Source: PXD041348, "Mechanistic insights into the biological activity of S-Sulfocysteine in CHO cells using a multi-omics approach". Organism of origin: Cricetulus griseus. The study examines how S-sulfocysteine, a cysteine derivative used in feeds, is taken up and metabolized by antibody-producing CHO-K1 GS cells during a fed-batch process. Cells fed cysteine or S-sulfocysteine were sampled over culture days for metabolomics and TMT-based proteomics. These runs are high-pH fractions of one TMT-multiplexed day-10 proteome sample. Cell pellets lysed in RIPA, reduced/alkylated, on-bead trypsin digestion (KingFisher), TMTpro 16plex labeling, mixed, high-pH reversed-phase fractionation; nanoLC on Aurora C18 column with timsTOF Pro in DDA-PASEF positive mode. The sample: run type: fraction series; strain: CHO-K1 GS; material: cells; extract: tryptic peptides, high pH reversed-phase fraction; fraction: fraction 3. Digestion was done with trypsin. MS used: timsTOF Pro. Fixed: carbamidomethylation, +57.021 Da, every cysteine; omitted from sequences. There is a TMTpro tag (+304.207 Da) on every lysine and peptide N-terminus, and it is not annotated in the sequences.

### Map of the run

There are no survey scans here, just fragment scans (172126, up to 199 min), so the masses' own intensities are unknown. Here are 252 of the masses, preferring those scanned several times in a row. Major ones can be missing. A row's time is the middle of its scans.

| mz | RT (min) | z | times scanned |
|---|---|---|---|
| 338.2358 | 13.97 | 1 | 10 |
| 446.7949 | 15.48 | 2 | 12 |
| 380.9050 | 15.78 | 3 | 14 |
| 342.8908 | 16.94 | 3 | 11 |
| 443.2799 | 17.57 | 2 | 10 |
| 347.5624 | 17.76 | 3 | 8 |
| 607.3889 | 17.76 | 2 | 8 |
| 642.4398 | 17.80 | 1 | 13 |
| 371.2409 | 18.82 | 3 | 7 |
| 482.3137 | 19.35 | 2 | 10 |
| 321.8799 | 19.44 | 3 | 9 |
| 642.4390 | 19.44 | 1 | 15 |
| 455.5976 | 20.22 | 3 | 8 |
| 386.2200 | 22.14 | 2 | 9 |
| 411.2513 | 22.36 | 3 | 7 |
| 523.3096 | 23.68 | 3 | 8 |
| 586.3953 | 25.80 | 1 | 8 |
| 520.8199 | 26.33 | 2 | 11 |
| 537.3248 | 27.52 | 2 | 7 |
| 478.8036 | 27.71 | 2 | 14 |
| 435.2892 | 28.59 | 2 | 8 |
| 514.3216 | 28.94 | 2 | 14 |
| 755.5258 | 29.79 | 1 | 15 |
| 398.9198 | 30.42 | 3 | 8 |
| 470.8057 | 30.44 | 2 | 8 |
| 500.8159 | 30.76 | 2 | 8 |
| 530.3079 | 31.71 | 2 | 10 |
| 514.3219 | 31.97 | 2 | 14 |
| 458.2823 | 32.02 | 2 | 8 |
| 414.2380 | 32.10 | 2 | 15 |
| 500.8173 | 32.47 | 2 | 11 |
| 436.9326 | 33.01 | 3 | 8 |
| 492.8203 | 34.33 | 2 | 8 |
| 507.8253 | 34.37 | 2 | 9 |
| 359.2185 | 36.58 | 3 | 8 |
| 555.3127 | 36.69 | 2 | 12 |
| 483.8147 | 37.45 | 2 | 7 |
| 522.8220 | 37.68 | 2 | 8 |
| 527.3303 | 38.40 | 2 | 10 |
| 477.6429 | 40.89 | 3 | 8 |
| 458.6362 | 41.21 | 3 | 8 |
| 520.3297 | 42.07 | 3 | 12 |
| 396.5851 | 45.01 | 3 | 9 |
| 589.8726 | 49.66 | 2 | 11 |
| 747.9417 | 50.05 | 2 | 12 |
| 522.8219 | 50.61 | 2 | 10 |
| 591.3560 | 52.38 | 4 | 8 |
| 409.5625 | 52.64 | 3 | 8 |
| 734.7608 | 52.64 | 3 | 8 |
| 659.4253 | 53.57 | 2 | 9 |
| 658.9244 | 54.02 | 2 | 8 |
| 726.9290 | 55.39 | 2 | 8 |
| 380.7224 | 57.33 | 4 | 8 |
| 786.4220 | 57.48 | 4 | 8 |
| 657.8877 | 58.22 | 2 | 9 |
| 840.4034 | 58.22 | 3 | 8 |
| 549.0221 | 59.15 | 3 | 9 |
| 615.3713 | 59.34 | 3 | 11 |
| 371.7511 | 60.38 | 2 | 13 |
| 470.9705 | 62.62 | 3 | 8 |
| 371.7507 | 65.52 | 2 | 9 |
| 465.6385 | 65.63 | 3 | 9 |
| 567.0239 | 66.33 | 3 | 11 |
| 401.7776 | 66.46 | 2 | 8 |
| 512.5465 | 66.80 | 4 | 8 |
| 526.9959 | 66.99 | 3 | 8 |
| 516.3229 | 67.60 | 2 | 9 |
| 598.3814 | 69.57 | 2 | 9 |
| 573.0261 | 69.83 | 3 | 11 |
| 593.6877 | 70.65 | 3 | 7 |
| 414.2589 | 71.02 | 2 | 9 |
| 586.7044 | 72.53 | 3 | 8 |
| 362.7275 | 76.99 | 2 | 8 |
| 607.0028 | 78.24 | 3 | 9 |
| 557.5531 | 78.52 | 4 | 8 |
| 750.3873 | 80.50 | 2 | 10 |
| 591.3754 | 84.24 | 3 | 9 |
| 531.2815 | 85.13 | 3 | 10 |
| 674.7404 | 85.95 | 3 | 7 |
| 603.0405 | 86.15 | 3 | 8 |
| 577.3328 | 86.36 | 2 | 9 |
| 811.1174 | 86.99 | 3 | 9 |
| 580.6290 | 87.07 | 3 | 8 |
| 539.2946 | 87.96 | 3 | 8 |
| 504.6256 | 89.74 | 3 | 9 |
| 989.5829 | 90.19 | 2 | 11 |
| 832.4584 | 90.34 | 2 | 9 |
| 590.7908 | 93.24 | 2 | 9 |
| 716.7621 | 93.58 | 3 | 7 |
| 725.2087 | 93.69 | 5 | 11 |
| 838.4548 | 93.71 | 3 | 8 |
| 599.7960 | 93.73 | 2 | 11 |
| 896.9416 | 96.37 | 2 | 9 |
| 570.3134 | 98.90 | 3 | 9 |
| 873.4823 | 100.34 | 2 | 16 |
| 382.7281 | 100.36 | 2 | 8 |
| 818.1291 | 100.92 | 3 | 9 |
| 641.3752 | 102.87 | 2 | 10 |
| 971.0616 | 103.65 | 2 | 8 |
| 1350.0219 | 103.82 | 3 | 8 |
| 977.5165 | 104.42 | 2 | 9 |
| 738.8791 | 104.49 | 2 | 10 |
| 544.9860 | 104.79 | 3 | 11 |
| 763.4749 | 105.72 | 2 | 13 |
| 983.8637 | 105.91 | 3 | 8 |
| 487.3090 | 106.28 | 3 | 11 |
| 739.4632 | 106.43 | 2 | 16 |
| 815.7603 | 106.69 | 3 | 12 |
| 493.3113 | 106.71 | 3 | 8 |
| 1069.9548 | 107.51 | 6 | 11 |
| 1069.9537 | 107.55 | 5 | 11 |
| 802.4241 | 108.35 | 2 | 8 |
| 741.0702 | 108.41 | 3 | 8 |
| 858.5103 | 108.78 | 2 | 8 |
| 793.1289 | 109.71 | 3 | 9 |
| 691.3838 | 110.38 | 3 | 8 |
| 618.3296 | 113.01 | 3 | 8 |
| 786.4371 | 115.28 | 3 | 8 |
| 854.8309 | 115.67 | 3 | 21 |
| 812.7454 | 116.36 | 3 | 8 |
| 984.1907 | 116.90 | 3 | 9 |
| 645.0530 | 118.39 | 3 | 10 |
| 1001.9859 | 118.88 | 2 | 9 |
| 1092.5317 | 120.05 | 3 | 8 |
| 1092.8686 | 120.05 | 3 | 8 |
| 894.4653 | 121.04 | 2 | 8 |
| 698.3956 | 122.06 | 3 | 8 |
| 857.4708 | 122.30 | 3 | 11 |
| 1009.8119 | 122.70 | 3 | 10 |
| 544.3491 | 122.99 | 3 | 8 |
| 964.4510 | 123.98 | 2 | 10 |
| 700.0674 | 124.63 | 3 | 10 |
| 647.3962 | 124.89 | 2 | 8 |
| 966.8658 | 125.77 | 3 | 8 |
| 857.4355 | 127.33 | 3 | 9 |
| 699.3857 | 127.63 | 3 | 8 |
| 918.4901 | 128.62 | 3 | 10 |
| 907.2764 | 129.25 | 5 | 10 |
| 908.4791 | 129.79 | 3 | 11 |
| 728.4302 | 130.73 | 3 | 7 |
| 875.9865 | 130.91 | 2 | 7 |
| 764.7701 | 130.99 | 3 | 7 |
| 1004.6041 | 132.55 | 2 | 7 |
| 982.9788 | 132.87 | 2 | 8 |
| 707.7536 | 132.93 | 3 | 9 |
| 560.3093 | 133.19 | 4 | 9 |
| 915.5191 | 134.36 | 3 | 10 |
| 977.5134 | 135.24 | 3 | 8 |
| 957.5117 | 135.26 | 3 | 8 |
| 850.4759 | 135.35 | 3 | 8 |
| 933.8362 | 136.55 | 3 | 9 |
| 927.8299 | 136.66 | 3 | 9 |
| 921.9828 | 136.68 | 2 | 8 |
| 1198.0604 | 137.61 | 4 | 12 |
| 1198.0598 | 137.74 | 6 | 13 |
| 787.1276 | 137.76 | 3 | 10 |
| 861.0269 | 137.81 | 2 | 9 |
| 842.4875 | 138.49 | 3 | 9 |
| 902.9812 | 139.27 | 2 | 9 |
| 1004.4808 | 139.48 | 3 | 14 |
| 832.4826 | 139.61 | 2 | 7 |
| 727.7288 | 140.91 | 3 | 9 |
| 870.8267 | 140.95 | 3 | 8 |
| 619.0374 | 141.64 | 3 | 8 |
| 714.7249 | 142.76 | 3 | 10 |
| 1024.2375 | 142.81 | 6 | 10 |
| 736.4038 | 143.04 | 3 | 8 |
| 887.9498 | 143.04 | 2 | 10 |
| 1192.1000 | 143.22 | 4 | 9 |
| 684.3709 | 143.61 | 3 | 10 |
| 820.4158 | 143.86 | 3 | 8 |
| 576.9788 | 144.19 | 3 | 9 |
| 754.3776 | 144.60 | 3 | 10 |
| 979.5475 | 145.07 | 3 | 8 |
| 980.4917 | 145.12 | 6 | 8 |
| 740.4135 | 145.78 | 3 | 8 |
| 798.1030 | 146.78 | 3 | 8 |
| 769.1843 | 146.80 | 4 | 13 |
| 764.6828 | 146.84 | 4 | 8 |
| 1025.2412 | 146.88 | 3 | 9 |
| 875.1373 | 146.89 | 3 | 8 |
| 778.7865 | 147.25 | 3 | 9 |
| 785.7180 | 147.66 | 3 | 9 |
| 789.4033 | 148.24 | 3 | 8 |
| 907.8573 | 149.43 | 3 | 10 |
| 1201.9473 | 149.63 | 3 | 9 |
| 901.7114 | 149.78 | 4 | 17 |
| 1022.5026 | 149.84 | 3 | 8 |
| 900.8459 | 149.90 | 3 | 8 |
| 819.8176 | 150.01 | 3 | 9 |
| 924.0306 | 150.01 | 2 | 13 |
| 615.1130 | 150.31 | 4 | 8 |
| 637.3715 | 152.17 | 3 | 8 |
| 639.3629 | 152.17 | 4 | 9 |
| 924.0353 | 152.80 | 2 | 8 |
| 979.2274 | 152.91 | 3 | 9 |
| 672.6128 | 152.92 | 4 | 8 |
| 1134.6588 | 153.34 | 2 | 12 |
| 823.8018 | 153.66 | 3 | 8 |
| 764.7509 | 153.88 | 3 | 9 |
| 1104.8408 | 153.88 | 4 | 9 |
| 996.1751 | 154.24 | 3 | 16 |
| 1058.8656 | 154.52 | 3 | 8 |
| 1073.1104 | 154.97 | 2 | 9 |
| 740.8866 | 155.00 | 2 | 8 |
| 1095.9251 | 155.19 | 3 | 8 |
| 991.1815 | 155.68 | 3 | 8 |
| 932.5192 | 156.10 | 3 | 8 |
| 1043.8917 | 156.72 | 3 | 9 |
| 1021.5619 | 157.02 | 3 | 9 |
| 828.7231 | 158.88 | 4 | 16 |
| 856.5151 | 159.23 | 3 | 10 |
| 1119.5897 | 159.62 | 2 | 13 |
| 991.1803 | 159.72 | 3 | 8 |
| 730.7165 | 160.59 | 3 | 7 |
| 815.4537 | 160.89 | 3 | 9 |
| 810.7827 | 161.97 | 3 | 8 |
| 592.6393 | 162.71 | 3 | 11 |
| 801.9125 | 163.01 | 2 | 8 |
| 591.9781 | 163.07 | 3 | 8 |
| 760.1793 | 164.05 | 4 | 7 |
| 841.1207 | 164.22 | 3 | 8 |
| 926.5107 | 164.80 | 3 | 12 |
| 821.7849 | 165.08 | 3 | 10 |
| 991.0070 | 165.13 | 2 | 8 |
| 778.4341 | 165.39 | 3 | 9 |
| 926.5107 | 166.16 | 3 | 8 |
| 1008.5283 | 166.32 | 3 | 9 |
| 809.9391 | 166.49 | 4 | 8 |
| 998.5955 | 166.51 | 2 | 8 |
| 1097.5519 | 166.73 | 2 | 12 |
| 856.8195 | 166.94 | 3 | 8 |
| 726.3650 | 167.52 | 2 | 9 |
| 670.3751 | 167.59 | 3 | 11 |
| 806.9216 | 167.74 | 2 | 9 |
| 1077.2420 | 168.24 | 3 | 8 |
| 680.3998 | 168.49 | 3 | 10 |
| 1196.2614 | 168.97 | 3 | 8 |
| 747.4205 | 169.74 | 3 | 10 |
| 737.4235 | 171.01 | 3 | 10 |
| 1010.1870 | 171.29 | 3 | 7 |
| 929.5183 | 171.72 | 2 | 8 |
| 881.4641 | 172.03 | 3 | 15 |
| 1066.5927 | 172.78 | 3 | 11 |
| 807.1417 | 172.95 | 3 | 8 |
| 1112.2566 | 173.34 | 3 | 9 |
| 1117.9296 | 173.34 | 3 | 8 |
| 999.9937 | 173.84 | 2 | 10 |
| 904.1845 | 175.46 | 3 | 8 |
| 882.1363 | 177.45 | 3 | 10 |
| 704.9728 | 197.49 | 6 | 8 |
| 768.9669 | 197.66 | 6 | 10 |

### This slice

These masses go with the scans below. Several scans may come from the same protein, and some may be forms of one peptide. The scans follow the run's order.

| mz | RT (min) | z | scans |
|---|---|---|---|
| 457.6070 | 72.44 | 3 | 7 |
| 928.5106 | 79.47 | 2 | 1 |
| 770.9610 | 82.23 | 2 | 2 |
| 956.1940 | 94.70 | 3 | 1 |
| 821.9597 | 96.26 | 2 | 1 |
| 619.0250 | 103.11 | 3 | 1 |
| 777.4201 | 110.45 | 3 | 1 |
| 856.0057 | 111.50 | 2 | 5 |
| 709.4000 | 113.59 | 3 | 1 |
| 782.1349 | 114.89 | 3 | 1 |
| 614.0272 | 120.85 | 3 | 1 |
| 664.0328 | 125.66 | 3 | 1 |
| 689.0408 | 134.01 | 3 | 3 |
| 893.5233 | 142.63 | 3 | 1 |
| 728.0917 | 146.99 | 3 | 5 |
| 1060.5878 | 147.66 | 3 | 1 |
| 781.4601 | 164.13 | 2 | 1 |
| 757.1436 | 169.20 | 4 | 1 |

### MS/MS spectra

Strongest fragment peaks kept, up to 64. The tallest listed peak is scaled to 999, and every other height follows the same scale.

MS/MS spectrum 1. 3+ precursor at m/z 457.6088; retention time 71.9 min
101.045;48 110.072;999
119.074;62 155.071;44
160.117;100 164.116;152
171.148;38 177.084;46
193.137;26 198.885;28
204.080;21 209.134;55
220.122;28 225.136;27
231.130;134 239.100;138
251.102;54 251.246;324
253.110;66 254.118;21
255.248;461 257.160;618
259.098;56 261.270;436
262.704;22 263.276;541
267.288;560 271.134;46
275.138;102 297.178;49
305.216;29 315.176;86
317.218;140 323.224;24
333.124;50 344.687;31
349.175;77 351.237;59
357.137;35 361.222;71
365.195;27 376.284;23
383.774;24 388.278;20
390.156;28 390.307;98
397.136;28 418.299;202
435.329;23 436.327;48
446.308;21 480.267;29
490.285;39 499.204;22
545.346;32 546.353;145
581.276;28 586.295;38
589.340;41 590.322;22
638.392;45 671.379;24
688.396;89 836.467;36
Ions assigned:
361.222 → y3
589.340 → y5
688.396 → y6
418.299 → b1
546.353 → b2
257.160 → y2-NH3
671.379 → y6-NH3
390.307 → a1
365.195 → internal QHV
110.072 → imm H
305.216 → cleaved tag
Top candidate: IQHVVESVR
Estimated probability: 0.90
Source protein: Golgin subfamily B member 1 isoform X11 (Golgb1, A0A9J7JGC2)

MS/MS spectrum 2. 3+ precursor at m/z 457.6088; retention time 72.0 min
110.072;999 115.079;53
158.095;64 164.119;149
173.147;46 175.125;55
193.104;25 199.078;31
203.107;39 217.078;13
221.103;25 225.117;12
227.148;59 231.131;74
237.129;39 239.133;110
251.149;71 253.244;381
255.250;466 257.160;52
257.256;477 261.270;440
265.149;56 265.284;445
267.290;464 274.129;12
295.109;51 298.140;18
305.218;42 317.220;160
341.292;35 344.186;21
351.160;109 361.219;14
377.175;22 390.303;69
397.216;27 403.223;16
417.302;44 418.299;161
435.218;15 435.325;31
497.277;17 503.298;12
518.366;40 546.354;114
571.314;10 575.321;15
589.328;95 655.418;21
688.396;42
The same precursor as scan 1 and at about the same time. Recurring here: that scan's b1, b2, y3, y5 and y6.
Ions assigned:
361.219 → y3
589.328 → y5
688.396 → y6
418.299 → b1
546.354 → b2
257.160 → y2-NH3
571.314 → y5-H2O
390.303 → a1
518.366 → a2
655.418 → a3
110.072 → imm H
Top candidate: IQHVVESVR
Estimated probability: 0.95
Source protein: Golgin subfamily B member 1 isoform X11 (Golgb1, A0A9J7JGC2)

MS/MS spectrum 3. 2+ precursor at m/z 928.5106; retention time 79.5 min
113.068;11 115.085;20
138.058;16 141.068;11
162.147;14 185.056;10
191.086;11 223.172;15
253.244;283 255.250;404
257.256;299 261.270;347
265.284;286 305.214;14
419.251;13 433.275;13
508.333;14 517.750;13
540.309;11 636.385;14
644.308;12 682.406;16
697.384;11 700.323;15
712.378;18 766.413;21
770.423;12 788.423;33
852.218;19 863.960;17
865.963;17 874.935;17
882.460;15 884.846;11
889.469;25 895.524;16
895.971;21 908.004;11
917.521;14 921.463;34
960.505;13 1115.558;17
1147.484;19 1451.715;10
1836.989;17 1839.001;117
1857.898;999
Ions assigned: no assignments
Top candidate: no reliable match

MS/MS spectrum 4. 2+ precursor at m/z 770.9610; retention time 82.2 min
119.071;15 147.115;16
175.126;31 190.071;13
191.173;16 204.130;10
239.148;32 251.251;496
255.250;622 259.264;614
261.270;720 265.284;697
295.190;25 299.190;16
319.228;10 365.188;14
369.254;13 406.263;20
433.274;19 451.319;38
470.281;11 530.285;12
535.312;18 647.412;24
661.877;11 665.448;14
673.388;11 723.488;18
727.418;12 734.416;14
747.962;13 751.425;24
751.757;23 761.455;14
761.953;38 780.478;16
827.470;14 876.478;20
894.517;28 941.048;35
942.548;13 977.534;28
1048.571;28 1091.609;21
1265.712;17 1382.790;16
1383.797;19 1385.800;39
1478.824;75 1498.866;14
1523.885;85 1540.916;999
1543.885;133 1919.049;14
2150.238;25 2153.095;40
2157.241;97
Ions assigned:
451.319 → y1
665.448 → y3
780.478 → y4
894.517 → y5
406.263 → b1
647.412 → b3
761.455 → b4
876.478 → b5
977.534 → b6
761.953 → parent-H2O++
1540.916 → parent
Top candidate: TQLNDTLK
Estimated probability: 0.90
Source protein: Golgin subfamily B member 1 isoform X11 (Golgb1, A0A9J7JGC2)

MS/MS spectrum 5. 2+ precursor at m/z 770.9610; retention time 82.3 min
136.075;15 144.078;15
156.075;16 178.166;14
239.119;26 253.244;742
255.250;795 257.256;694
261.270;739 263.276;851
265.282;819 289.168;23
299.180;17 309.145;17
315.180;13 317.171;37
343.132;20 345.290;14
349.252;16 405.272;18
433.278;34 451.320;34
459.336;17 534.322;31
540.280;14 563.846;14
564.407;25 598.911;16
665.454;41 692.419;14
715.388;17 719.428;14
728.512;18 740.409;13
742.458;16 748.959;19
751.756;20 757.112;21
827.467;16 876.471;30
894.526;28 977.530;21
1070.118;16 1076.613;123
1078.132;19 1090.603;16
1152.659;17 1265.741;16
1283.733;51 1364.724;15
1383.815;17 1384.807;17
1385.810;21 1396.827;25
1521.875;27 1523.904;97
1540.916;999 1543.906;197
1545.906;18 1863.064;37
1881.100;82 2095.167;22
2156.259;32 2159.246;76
Same precursor as scan 4 and at about the same time. Shared peaks include scan 4's b5, b6, y1, y3 and y5.
Ions assigned:
451.320 → y1
564.407 → y2
665.454 → y3
894.526 → y5
534.322 → b2
876.471 → b5
977.530 → b6
1090.603 → b7
1540.916 → parent
Top candidate: TQLNDTLK
Estimated probability: 0.90
Source protein: Golgin subfamily B member 1 isoform X11 (Golgb1, A0A9J7JGC2)

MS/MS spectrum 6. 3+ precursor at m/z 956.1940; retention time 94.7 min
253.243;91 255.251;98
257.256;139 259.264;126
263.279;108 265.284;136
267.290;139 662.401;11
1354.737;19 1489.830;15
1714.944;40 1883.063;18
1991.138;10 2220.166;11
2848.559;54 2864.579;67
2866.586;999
Ions assigned:
2220.166 → y17
2866.586 → parent
Top candidate: TLQTQLSQTQAEQAAQLDKR
Estimated probability: 0.60
Lower-ranked matches: anything else [0.40]
Source protein: Golgin subfamily B member 1 isoform X11 (Golgb1, A0A9J7JGC2), if the peptide is right

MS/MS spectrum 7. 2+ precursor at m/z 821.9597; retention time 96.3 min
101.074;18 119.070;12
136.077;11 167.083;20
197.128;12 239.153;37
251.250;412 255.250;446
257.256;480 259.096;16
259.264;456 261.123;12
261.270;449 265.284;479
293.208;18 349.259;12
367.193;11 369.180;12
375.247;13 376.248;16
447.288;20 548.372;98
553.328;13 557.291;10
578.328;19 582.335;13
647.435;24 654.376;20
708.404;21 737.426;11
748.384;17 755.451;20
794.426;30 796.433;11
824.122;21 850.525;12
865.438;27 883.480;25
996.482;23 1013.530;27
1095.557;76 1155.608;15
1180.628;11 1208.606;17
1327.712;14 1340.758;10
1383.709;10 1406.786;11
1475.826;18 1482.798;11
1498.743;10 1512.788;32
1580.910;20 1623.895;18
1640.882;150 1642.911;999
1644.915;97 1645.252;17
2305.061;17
Ions assigned:
548.372 → y2
647.435 → y3
376.248 → b1
447.288 → b2
578.328 → b3
865.438 → b6
996.482 → b7
1095.557 → b8
1642.911 → parent
Top candidate: AAMTDAMVPK
Estimated probability: 0.90
Source protein: Ankycorbin isoform X1 (Rai14, A0A9J7J9M1)

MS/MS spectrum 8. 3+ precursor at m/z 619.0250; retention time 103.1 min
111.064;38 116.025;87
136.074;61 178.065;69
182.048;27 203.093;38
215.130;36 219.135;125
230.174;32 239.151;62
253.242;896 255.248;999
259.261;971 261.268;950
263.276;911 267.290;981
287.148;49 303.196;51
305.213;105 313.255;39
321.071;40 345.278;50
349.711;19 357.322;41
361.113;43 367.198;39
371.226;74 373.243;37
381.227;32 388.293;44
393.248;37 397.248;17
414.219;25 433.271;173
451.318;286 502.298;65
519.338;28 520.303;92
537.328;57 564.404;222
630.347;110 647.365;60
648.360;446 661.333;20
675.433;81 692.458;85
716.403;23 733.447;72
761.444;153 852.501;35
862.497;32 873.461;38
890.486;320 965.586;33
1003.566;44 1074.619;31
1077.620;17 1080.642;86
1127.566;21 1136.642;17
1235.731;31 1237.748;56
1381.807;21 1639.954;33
Ions assigned:
451.318 → y1
564.404 → y2
692.458 → y3
433.271 → b1
520.303 → b2
648.360 → b3
761.444 → b4
890.486 → b5
1003.566 → b6
675.433 → y3-NH3
630.347 → b3-H2O
873.461 → b5-NH3
733.447 → a4
862.497 → a5
305.213 → cleaved tag
Top candidate: QSQLELCQLK
Estimated probability: 0.99
Source protein: Golgin subfamily B member 1 isoform X11 (Golgb1, A0A9J7JGC2)

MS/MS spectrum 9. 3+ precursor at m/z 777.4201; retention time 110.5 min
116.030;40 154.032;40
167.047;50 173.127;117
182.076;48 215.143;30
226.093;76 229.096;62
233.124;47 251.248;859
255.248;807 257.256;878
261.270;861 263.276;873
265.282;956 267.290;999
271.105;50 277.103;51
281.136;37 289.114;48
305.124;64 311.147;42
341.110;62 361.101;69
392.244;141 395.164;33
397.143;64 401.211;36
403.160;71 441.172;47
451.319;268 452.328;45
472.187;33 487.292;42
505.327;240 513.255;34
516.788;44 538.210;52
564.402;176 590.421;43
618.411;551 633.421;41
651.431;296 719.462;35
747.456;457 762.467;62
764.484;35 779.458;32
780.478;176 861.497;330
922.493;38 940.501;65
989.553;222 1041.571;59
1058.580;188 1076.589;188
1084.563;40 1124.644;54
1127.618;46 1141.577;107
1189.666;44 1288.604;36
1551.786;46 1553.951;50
Ions assigned:
451.319 → y1
564.402 → y2
651.431 → y3
780.478 → y4
940.501 → y5
1084.563 → y7
1141.577 → y8
392.244 → b1
505.327 → b2
618.411 → b3
747.456 → b4
861.497 → b5
989.553 → b6
1076.589 → b7
1189.666 → b8
633.421 → y3-H2O
762.467 → y4-H2O
922.493 → y5-H2O
1058.580 → b7-H2O
590.421 → a3
719.462 → a4
Top candidate: SLLENQSLGGSCESLK
Estimated probability: 0.99
Source protein: Golgin subfamily B member 1 isoform X11 (Golgb1, A0A9J7JGC2)

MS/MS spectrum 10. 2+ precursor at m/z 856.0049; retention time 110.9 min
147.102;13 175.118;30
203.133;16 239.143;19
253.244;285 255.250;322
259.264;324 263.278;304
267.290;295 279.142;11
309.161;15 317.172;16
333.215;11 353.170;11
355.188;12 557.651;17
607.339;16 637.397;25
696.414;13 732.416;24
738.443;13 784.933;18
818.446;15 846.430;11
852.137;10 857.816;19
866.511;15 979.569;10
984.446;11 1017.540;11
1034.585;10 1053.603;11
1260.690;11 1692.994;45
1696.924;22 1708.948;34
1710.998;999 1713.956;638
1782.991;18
Ions assigned:
637.397 → y2
738.443 → y3
866.511 → y4
732.416 → b4
1260.690 → b8
1710.998 → parent
Top candidate: QGLEIQTWK
Estimated probability: 0.90
Source protein: Golgin subfamily B member 1 isoform X11 (Golgb1, A0A9J7JGC2)

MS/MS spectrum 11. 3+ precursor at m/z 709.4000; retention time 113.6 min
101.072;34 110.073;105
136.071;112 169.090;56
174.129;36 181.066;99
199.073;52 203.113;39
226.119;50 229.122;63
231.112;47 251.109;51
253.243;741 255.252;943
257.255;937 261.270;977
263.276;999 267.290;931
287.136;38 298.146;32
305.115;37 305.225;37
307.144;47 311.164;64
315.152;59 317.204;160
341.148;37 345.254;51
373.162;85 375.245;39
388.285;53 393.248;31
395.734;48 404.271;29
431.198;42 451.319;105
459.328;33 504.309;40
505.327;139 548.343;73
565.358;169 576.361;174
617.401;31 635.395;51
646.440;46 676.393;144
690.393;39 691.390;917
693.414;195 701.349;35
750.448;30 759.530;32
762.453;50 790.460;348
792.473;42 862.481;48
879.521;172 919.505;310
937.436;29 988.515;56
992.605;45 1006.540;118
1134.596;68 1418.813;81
Ions assigned:
451.319 → y1
565.358 → y2
693.414 → y3
879.521 → y5
992.605 → y6
505.327 → b2
576.361 → b3
691.390 → b4
790.460 → b5
919.505 → b6
1006.540 → b7
1134.596 → b8
548.343 → y2-NH3
676.393 → y3-NH3
862.481 → y5-NH3
988.515 → b7-H2O
101.072 → imm Q
Top candidate: SLADVESQISVQNK
Estimated probability: 0.99
Source protein: Golgin subfamily B member 1 isoform X11 (Golgb1, A0A9J7JGC2)

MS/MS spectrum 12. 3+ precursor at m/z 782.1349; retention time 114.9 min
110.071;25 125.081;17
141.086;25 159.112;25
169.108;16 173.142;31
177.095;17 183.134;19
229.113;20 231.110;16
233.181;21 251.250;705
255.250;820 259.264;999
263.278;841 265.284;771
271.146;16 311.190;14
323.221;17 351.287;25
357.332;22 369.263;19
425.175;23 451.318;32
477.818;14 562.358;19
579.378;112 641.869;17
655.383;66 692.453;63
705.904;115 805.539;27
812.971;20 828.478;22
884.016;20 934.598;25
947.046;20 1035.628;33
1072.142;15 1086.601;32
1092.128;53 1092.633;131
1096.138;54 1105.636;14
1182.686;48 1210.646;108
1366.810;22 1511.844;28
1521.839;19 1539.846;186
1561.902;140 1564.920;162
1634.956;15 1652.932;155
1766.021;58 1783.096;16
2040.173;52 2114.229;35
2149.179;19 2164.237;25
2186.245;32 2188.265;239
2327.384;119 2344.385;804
Ions assigned:
451.318 → y1
579.378 → y2
692.453 → y3
805.539 → y4
934.598 → y5
1035.628 → y6
655.383 → b6++
705.904 → b7++
1539.846 → b8
1652.932 → b9
1766.021 → b10
562.358 → y2-NH3
1521.839 → b8-H2O
1511.844 → a8
2344.385 → parent
Top candidate: SKEQEVTELLQK
Estimated probability: 0.90
Source protein: Ankycorbin isoform X1 (Rai14, A0A9J7J9M1)

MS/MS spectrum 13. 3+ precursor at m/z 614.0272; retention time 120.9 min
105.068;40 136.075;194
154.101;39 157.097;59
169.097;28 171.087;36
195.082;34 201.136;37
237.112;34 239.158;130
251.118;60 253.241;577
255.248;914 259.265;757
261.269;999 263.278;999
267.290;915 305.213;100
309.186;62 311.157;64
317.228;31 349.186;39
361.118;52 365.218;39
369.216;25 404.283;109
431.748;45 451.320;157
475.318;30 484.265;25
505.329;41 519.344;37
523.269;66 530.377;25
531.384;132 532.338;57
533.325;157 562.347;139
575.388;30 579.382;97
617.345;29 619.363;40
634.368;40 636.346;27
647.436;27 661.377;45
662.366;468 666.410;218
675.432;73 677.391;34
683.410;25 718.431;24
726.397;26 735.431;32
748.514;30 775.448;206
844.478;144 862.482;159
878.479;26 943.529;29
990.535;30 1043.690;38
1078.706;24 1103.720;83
Ions assigned:
451.320 → y1
579.382 → y2
666.410 → y3
404.283 → b1
533.325 → b2
662.366 → b3
775.448 → b4
862.482 → b5
990.535 → b6
562.347 → y2-NH3
844.478 → b5-H2O
505.329 → a2
634.368 → a3
305.213 → cleaved tag
Top candidate: VEELSQALSQK
Estimated probability: 0.99
Source protein: Golgin subfamily B member 1 isoform X11 (Golgb1, A0A9J7JGC2)

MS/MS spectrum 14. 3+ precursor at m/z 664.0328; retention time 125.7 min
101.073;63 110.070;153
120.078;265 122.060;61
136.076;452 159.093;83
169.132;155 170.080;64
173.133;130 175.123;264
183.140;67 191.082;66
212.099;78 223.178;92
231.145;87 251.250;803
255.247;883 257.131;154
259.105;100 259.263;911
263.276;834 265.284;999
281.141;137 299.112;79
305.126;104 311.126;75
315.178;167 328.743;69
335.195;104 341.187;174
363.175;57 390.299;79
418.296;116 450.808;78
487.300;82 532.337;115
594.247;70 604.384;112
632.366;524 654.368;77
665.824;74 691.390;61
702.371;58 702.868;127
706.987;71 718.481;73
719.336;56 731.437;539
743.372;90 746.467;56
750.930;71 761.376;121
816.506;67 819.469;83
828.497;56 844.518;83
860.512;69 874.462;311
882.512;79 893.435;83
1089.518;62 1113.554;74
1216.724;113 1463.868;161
Ions assigned:
761.376 → y6
874.462 → y7
418.296 → b1
532.337 → b2
746.467 → b4
860.512 → b5
743.372 → y6-H2O
1113.554 → y9-NH3
390.299 → a1
Top candidate: INTLNQQIQEELSR
Estimated probability: 0.90
Source protein: Golgin subfamily B member 1 isoform X11 (Golgb1, A0A9J7JGC2)

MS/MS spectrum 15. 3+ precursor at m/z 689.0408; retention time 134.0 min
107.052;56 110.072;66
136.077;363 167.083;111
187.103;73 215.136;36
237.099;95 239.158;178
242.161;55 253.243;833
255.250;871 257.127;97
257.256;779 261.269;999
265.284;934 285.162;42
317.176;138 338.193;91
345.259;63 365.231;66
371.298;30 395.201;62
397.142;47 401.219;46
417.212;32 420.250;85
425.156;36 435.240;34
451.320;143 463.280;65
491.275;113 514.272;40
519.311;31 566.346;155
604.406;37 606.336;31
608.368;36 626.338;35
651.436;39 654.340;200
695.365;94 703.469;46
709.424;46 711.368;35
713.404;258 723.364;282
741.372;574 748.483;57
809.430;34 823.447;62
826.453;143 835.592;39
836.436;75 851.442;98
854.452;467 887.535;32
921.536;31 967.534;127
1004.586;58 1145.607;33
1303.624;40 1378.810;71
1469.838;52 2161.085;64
Ions assigned:
451.320 → y1
566.346 → y2
713.404 → y3
606.336 → y7++
823.447 → y11++
491.275 → b2
654.340 → b3
741.372 → b4
854.452 → b5
967.534 → b6
723.364 → b4-H2O
836.436 → b5-H2O
463.280 → a2
626.338 → a3
136.077 → imm Y
Top candidate: DAYSLLQEQFDK
Estimated probability: 0.99
Source protein: Golgin subfamily B member 1 isoform X11 (Golgb1, A0A9J7JGC2)

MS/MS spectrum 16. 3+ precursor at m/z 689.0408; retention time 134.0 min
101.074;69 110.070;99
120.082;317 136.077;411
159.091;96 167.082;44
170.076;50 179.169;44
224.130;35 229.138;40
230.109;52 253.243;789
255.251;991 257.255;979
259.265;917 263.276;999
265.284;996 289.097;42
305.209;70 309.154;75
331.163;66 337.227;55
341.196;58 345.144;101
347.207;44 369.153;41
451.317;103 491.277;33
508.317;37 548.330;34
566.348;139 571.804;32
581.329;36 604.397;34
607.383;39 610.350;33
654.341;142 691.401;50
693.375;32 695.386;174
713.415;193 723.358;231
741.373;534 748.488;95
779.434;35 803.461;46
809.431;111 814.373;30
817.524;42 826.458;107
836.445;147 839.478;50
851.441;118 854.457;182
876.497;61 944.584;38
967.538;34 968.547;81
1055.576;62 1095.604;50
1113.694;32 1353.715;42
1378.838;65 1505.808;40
Same precursor as scan 15 and at about the same time. Shared peaks include scan 15's b2, b3, b4, b5, b6, y1, y2 and y3.
Ions assigned:
451.317 → y1
566.348 → y2
713.415 → y3
491.277 → b2
654.341 → b3
741.373 → b4
854.457 → b5
967.538 → b6
1095.604 → b7
548.330 → y2-H2O
723.358 → b4-H2O
836.445 → b5-H2O
826.458 → a5
120.082 → imm F
136.077 → imm Y
Top candidate: DAYSLLQEQFDK
Estimated probability: 0.99
Source protein: Golgin subfamily B member 1 isoform X11 (Golgb1, A0A9J7JGC2)

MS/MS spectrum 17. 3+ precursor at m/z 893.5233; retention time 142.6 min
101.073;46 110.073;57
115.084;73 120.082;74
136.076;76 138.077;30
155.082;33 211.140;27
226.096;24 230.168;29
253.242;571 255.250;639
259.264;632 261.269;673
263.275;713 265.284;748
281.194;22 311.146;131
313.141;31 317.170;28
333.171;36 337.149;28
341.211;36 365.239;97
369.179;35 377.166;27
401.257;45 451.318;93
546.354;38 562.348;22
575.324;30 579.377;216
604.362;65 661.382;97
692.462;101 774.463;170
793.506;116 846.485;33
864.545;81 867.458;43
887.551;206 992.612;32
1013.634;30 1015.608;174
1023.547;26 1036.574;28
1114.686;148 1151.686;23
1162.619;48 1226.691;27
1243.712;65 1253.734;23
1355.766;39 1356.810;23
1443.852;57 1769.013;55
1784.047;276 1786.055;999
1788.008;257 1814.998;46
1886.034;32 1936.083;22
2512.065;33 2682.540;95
Ions assigned:
451.318 → y1
579.377 → y2
692.462 → y3
793.506 → y4
864.545 → y5
992.612 → y6
546.354 → b2
661.382 → b3
774.463 → b4
887.551 → b5
1015.608 → b6
1114.686 → b7
1243.712 → b8
1356.810 → b9
1443.852 → b10
1814.998 → b13
1886.034 → b14
562.348 → y2-NH3
1226.691 → b8-NH3
Top candidate: QIDLLQVEISENQATIQK
Estimated probability: 0.90
Source protein: Golgin subfamily B member 1 isoform X11 (Golgb1, A0A9J7JGC2)

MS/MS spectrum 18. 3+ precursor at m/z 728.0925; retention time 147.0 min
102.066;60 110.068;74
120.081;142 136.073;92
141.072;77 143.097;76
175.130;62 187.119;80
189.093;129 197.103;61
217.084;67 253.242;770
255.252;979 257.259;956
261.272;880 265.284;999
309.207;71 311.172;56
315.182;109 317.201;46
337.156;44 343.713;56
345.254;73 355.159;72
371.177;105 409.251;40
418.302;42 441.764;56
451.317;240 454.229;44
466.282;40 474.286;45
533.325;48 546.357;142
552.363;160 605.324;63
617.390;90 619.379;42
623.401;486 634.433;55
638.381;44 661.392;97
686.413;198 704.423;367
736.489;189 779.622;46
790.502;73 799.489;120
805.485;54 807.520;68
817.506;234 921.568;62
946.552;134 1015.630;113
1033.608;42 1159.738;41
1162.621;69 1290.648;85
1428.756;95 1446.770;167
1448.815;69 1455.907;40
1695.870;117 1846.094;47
Ions assigned:
451.317 → y1
552.363 → y2
623.401 → y3
736.489 → y4
807.520 → y5
921.568 → y6
418.302 → b1
546.357 → b2
617.390 → b3
704.423 → b4
817.506 → b5
946.552 → b6
1162.621 → b8
1446.770 → b11
790.502 → y5-NH3
686.413 → b4-H2O
799.489 → b5-H2O
1428.756 → b11-H2O
Top candidate: LQASLESEVNALATK
Estimated probability: 0.99
Source protein: Ankycorbin isoform X1 (Rai14, A0A9J7J9M1)

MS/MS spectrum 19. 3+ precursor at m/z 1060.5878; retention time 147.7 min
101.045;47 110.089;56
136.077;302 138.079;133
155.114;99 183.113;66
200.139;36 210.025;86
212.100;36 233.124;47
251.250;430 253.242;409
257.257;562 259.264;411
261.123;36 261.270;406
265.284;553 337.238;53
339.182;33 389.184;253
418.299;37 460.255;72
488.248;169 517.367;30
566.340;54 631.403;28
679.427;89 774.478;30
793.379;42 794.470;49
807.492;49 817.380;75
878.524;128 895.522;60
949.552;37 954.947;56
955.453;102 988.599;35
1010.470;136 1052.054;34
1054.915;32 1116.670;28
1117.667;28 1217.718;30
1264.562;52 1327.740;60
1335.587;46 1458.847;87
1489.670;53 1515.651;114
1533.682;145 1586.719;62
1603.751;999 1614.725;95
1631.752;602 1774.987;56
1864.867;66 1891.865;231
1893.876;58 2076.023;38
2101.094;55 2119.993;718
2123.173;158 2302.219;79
Ions assigned:
566.340 → y2
679.427 → y3
807.492 → y4
878.524 → y5
949.552 → y6
774.478 → b4
988.599 → b6
1116.670 → b7
1217.718 → b8
1458.847 → b10
1774.987 → b13
2302.219 → b18
1327.740 → b9-H2O
1054.915 → parent-NH3+++
1117.667 → b7 iso1
Top candidate: ELINTLQTQLSQTQAEQAAQLDK
Estimated probability: 0.90
Source protein: Golgin subfamily B member 1 isoform X11 (Golgb1, A0A9J7JGC2)

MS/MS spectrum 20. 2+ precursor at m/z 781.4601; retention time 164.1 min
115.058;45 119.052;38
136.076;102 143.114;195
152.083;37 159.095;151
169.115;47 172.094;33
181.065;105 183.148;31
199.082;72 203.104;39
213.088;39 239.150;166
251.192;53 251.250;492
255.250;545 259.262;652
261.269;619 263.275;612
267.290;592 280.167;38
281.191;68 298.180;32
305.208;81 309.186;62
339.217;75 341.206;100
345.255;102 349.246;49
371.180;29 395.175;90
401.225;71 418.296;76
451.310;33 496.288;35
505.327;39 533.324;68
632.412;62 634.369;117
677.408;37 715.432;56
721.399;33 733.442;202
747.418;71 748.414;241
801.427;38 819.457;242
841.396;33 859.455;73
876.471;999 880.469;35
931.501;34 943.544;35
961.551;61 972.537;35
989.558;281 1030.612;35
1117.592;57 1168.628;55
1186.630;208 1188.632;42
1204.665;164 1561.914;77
Ions assigned:
418.296 → b1
505.327 → b2
634.369 → b3
748.414 → b4
819.457 → b5
876.471 → b6
989.558 → b7
1204.665 → b9
801.427 → b5-H2O
859.455 → b6-NH3
972.537 → b7-NH3
1186.630 → b9-H2O
1561.914 → parent
Top candidate: LSENAGIQSLLL
Estimated probability: 0.99
Source protein: Ankycorbin isoform X1 (Rai14, A0A9J7J9M1)

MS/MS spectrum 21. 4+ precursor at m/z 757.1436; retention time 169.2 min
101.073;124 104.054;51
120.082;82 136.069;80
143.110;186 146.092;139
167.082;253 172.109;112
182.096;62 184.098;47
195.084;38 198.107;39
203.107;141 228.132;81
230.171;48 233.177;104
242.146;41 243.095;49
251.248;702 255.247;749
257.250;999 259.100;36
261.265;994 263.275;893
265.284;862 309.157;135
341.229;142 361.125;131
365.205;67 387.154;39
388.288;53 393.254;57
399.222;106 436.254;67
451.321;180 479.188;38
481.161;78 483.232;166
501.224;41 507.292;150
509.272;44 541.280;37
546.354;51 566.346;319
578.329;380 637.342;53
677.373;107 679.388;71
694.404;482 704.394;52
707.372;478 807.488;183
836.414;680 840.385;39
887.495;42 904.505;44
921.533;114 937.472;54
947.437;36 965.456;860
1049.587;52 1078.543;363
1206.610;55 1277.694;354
Ions assigned:
451.321 → y1
566.346 → y2
694.404 → y3
807.488 → y4
921.533 → y5
1049.587 → y6
436.254 → b1
507.292 → b2
578.329 → b3
707.372 → b4
836.414 → b5
965.456 → b6
1078.543 → b7
1206.610 → b8
677.373 → y3-NH3
904.505 → y5-NH3
947.437 → b6-H2O
104.054 → imm M
Top candidate: MAAEEELQAVVQQMNQNLQDK
Estimated probability: 0.99
Source protein: Golgin subfamily B member 1 isoform X11 (Golgb1, A0A9J7JGC2)

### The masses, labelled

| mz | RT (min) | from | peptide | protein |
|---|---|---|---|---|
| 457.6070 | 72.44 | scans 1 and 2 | IQHVVESVR | Golgb1 |
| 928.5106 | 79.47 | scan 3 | not assigned | - |
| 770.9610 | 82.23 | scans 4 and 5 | TQLNDTLK | Golgb1 |
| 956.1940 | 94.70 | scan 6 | TLQTQLSQTQAEQAAQLDKR (uncertain) | Golgb1, if the peptide is right |
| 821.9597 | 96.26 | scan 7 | AAMTDAMVPK | Rai14 |
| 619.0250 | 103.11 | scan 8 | QSQLELCQLK | Golgb1 |
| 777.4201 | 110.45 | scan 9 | SLLENQSLGGSCESLK | Golgb1 |
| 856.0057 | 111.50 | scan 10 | QGLEIQTWK | Golgb1 |
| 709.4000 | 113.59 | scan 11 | SLADVESQISVQNK | Golgb1 |
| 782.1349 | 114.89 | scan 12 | SKEQEVTELLQK | Rai14 |
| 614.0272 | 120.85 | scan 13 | VEELSQALSQK | Golgb1 |
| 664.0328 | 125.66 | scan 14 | INTLNQQIQEELSR | Golgb1 |
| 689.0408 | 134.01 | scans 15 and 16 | DAYSLLQEQFDK | Golgb1 |
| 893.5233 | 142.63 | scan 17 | QIDLLQVEISENQATIQK | Golgb1 |
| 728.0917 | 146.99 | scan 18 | LQASLESEVNALATK | Rai14 |
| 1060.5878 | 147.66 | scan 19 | ELINTLQTQLSQTQAEQAAQLDK | Golgb1 |
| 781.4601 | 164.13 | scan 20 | LSENAGIQSLLL | Rai14 |
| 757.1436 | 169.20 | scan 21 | MAAEEELQAVVQQMNQNLQDK | Golgb1 |

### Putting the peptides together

- Scans 1, 2, 4, 5, 8, 9, 10, 11, 13, 14, 15, 16, 17, 19 and 21: 12 peptides of Golgin subfamily B member 1 isoform X11 (Golgb1, A0A9J7JGC2). These scans cover residues 152-174, 1494-1504, 1715-1735, 1738-1755, 1839-1850, 1978-1986, 2085-2094, 2148-2161, 2187-2202, 2261-2269, 2518-2531 and 3641-3648 of its 3866 residues. Scan 6 may belong here too.
- Scans 7, 12, 18 and 20: 4 peptides of Ankycorbin isoform X1 (Rai14, A0A9J7J9M1). These scans cover residues 227-238, 775-784, 790-804 and 842-853 of its 978 residues.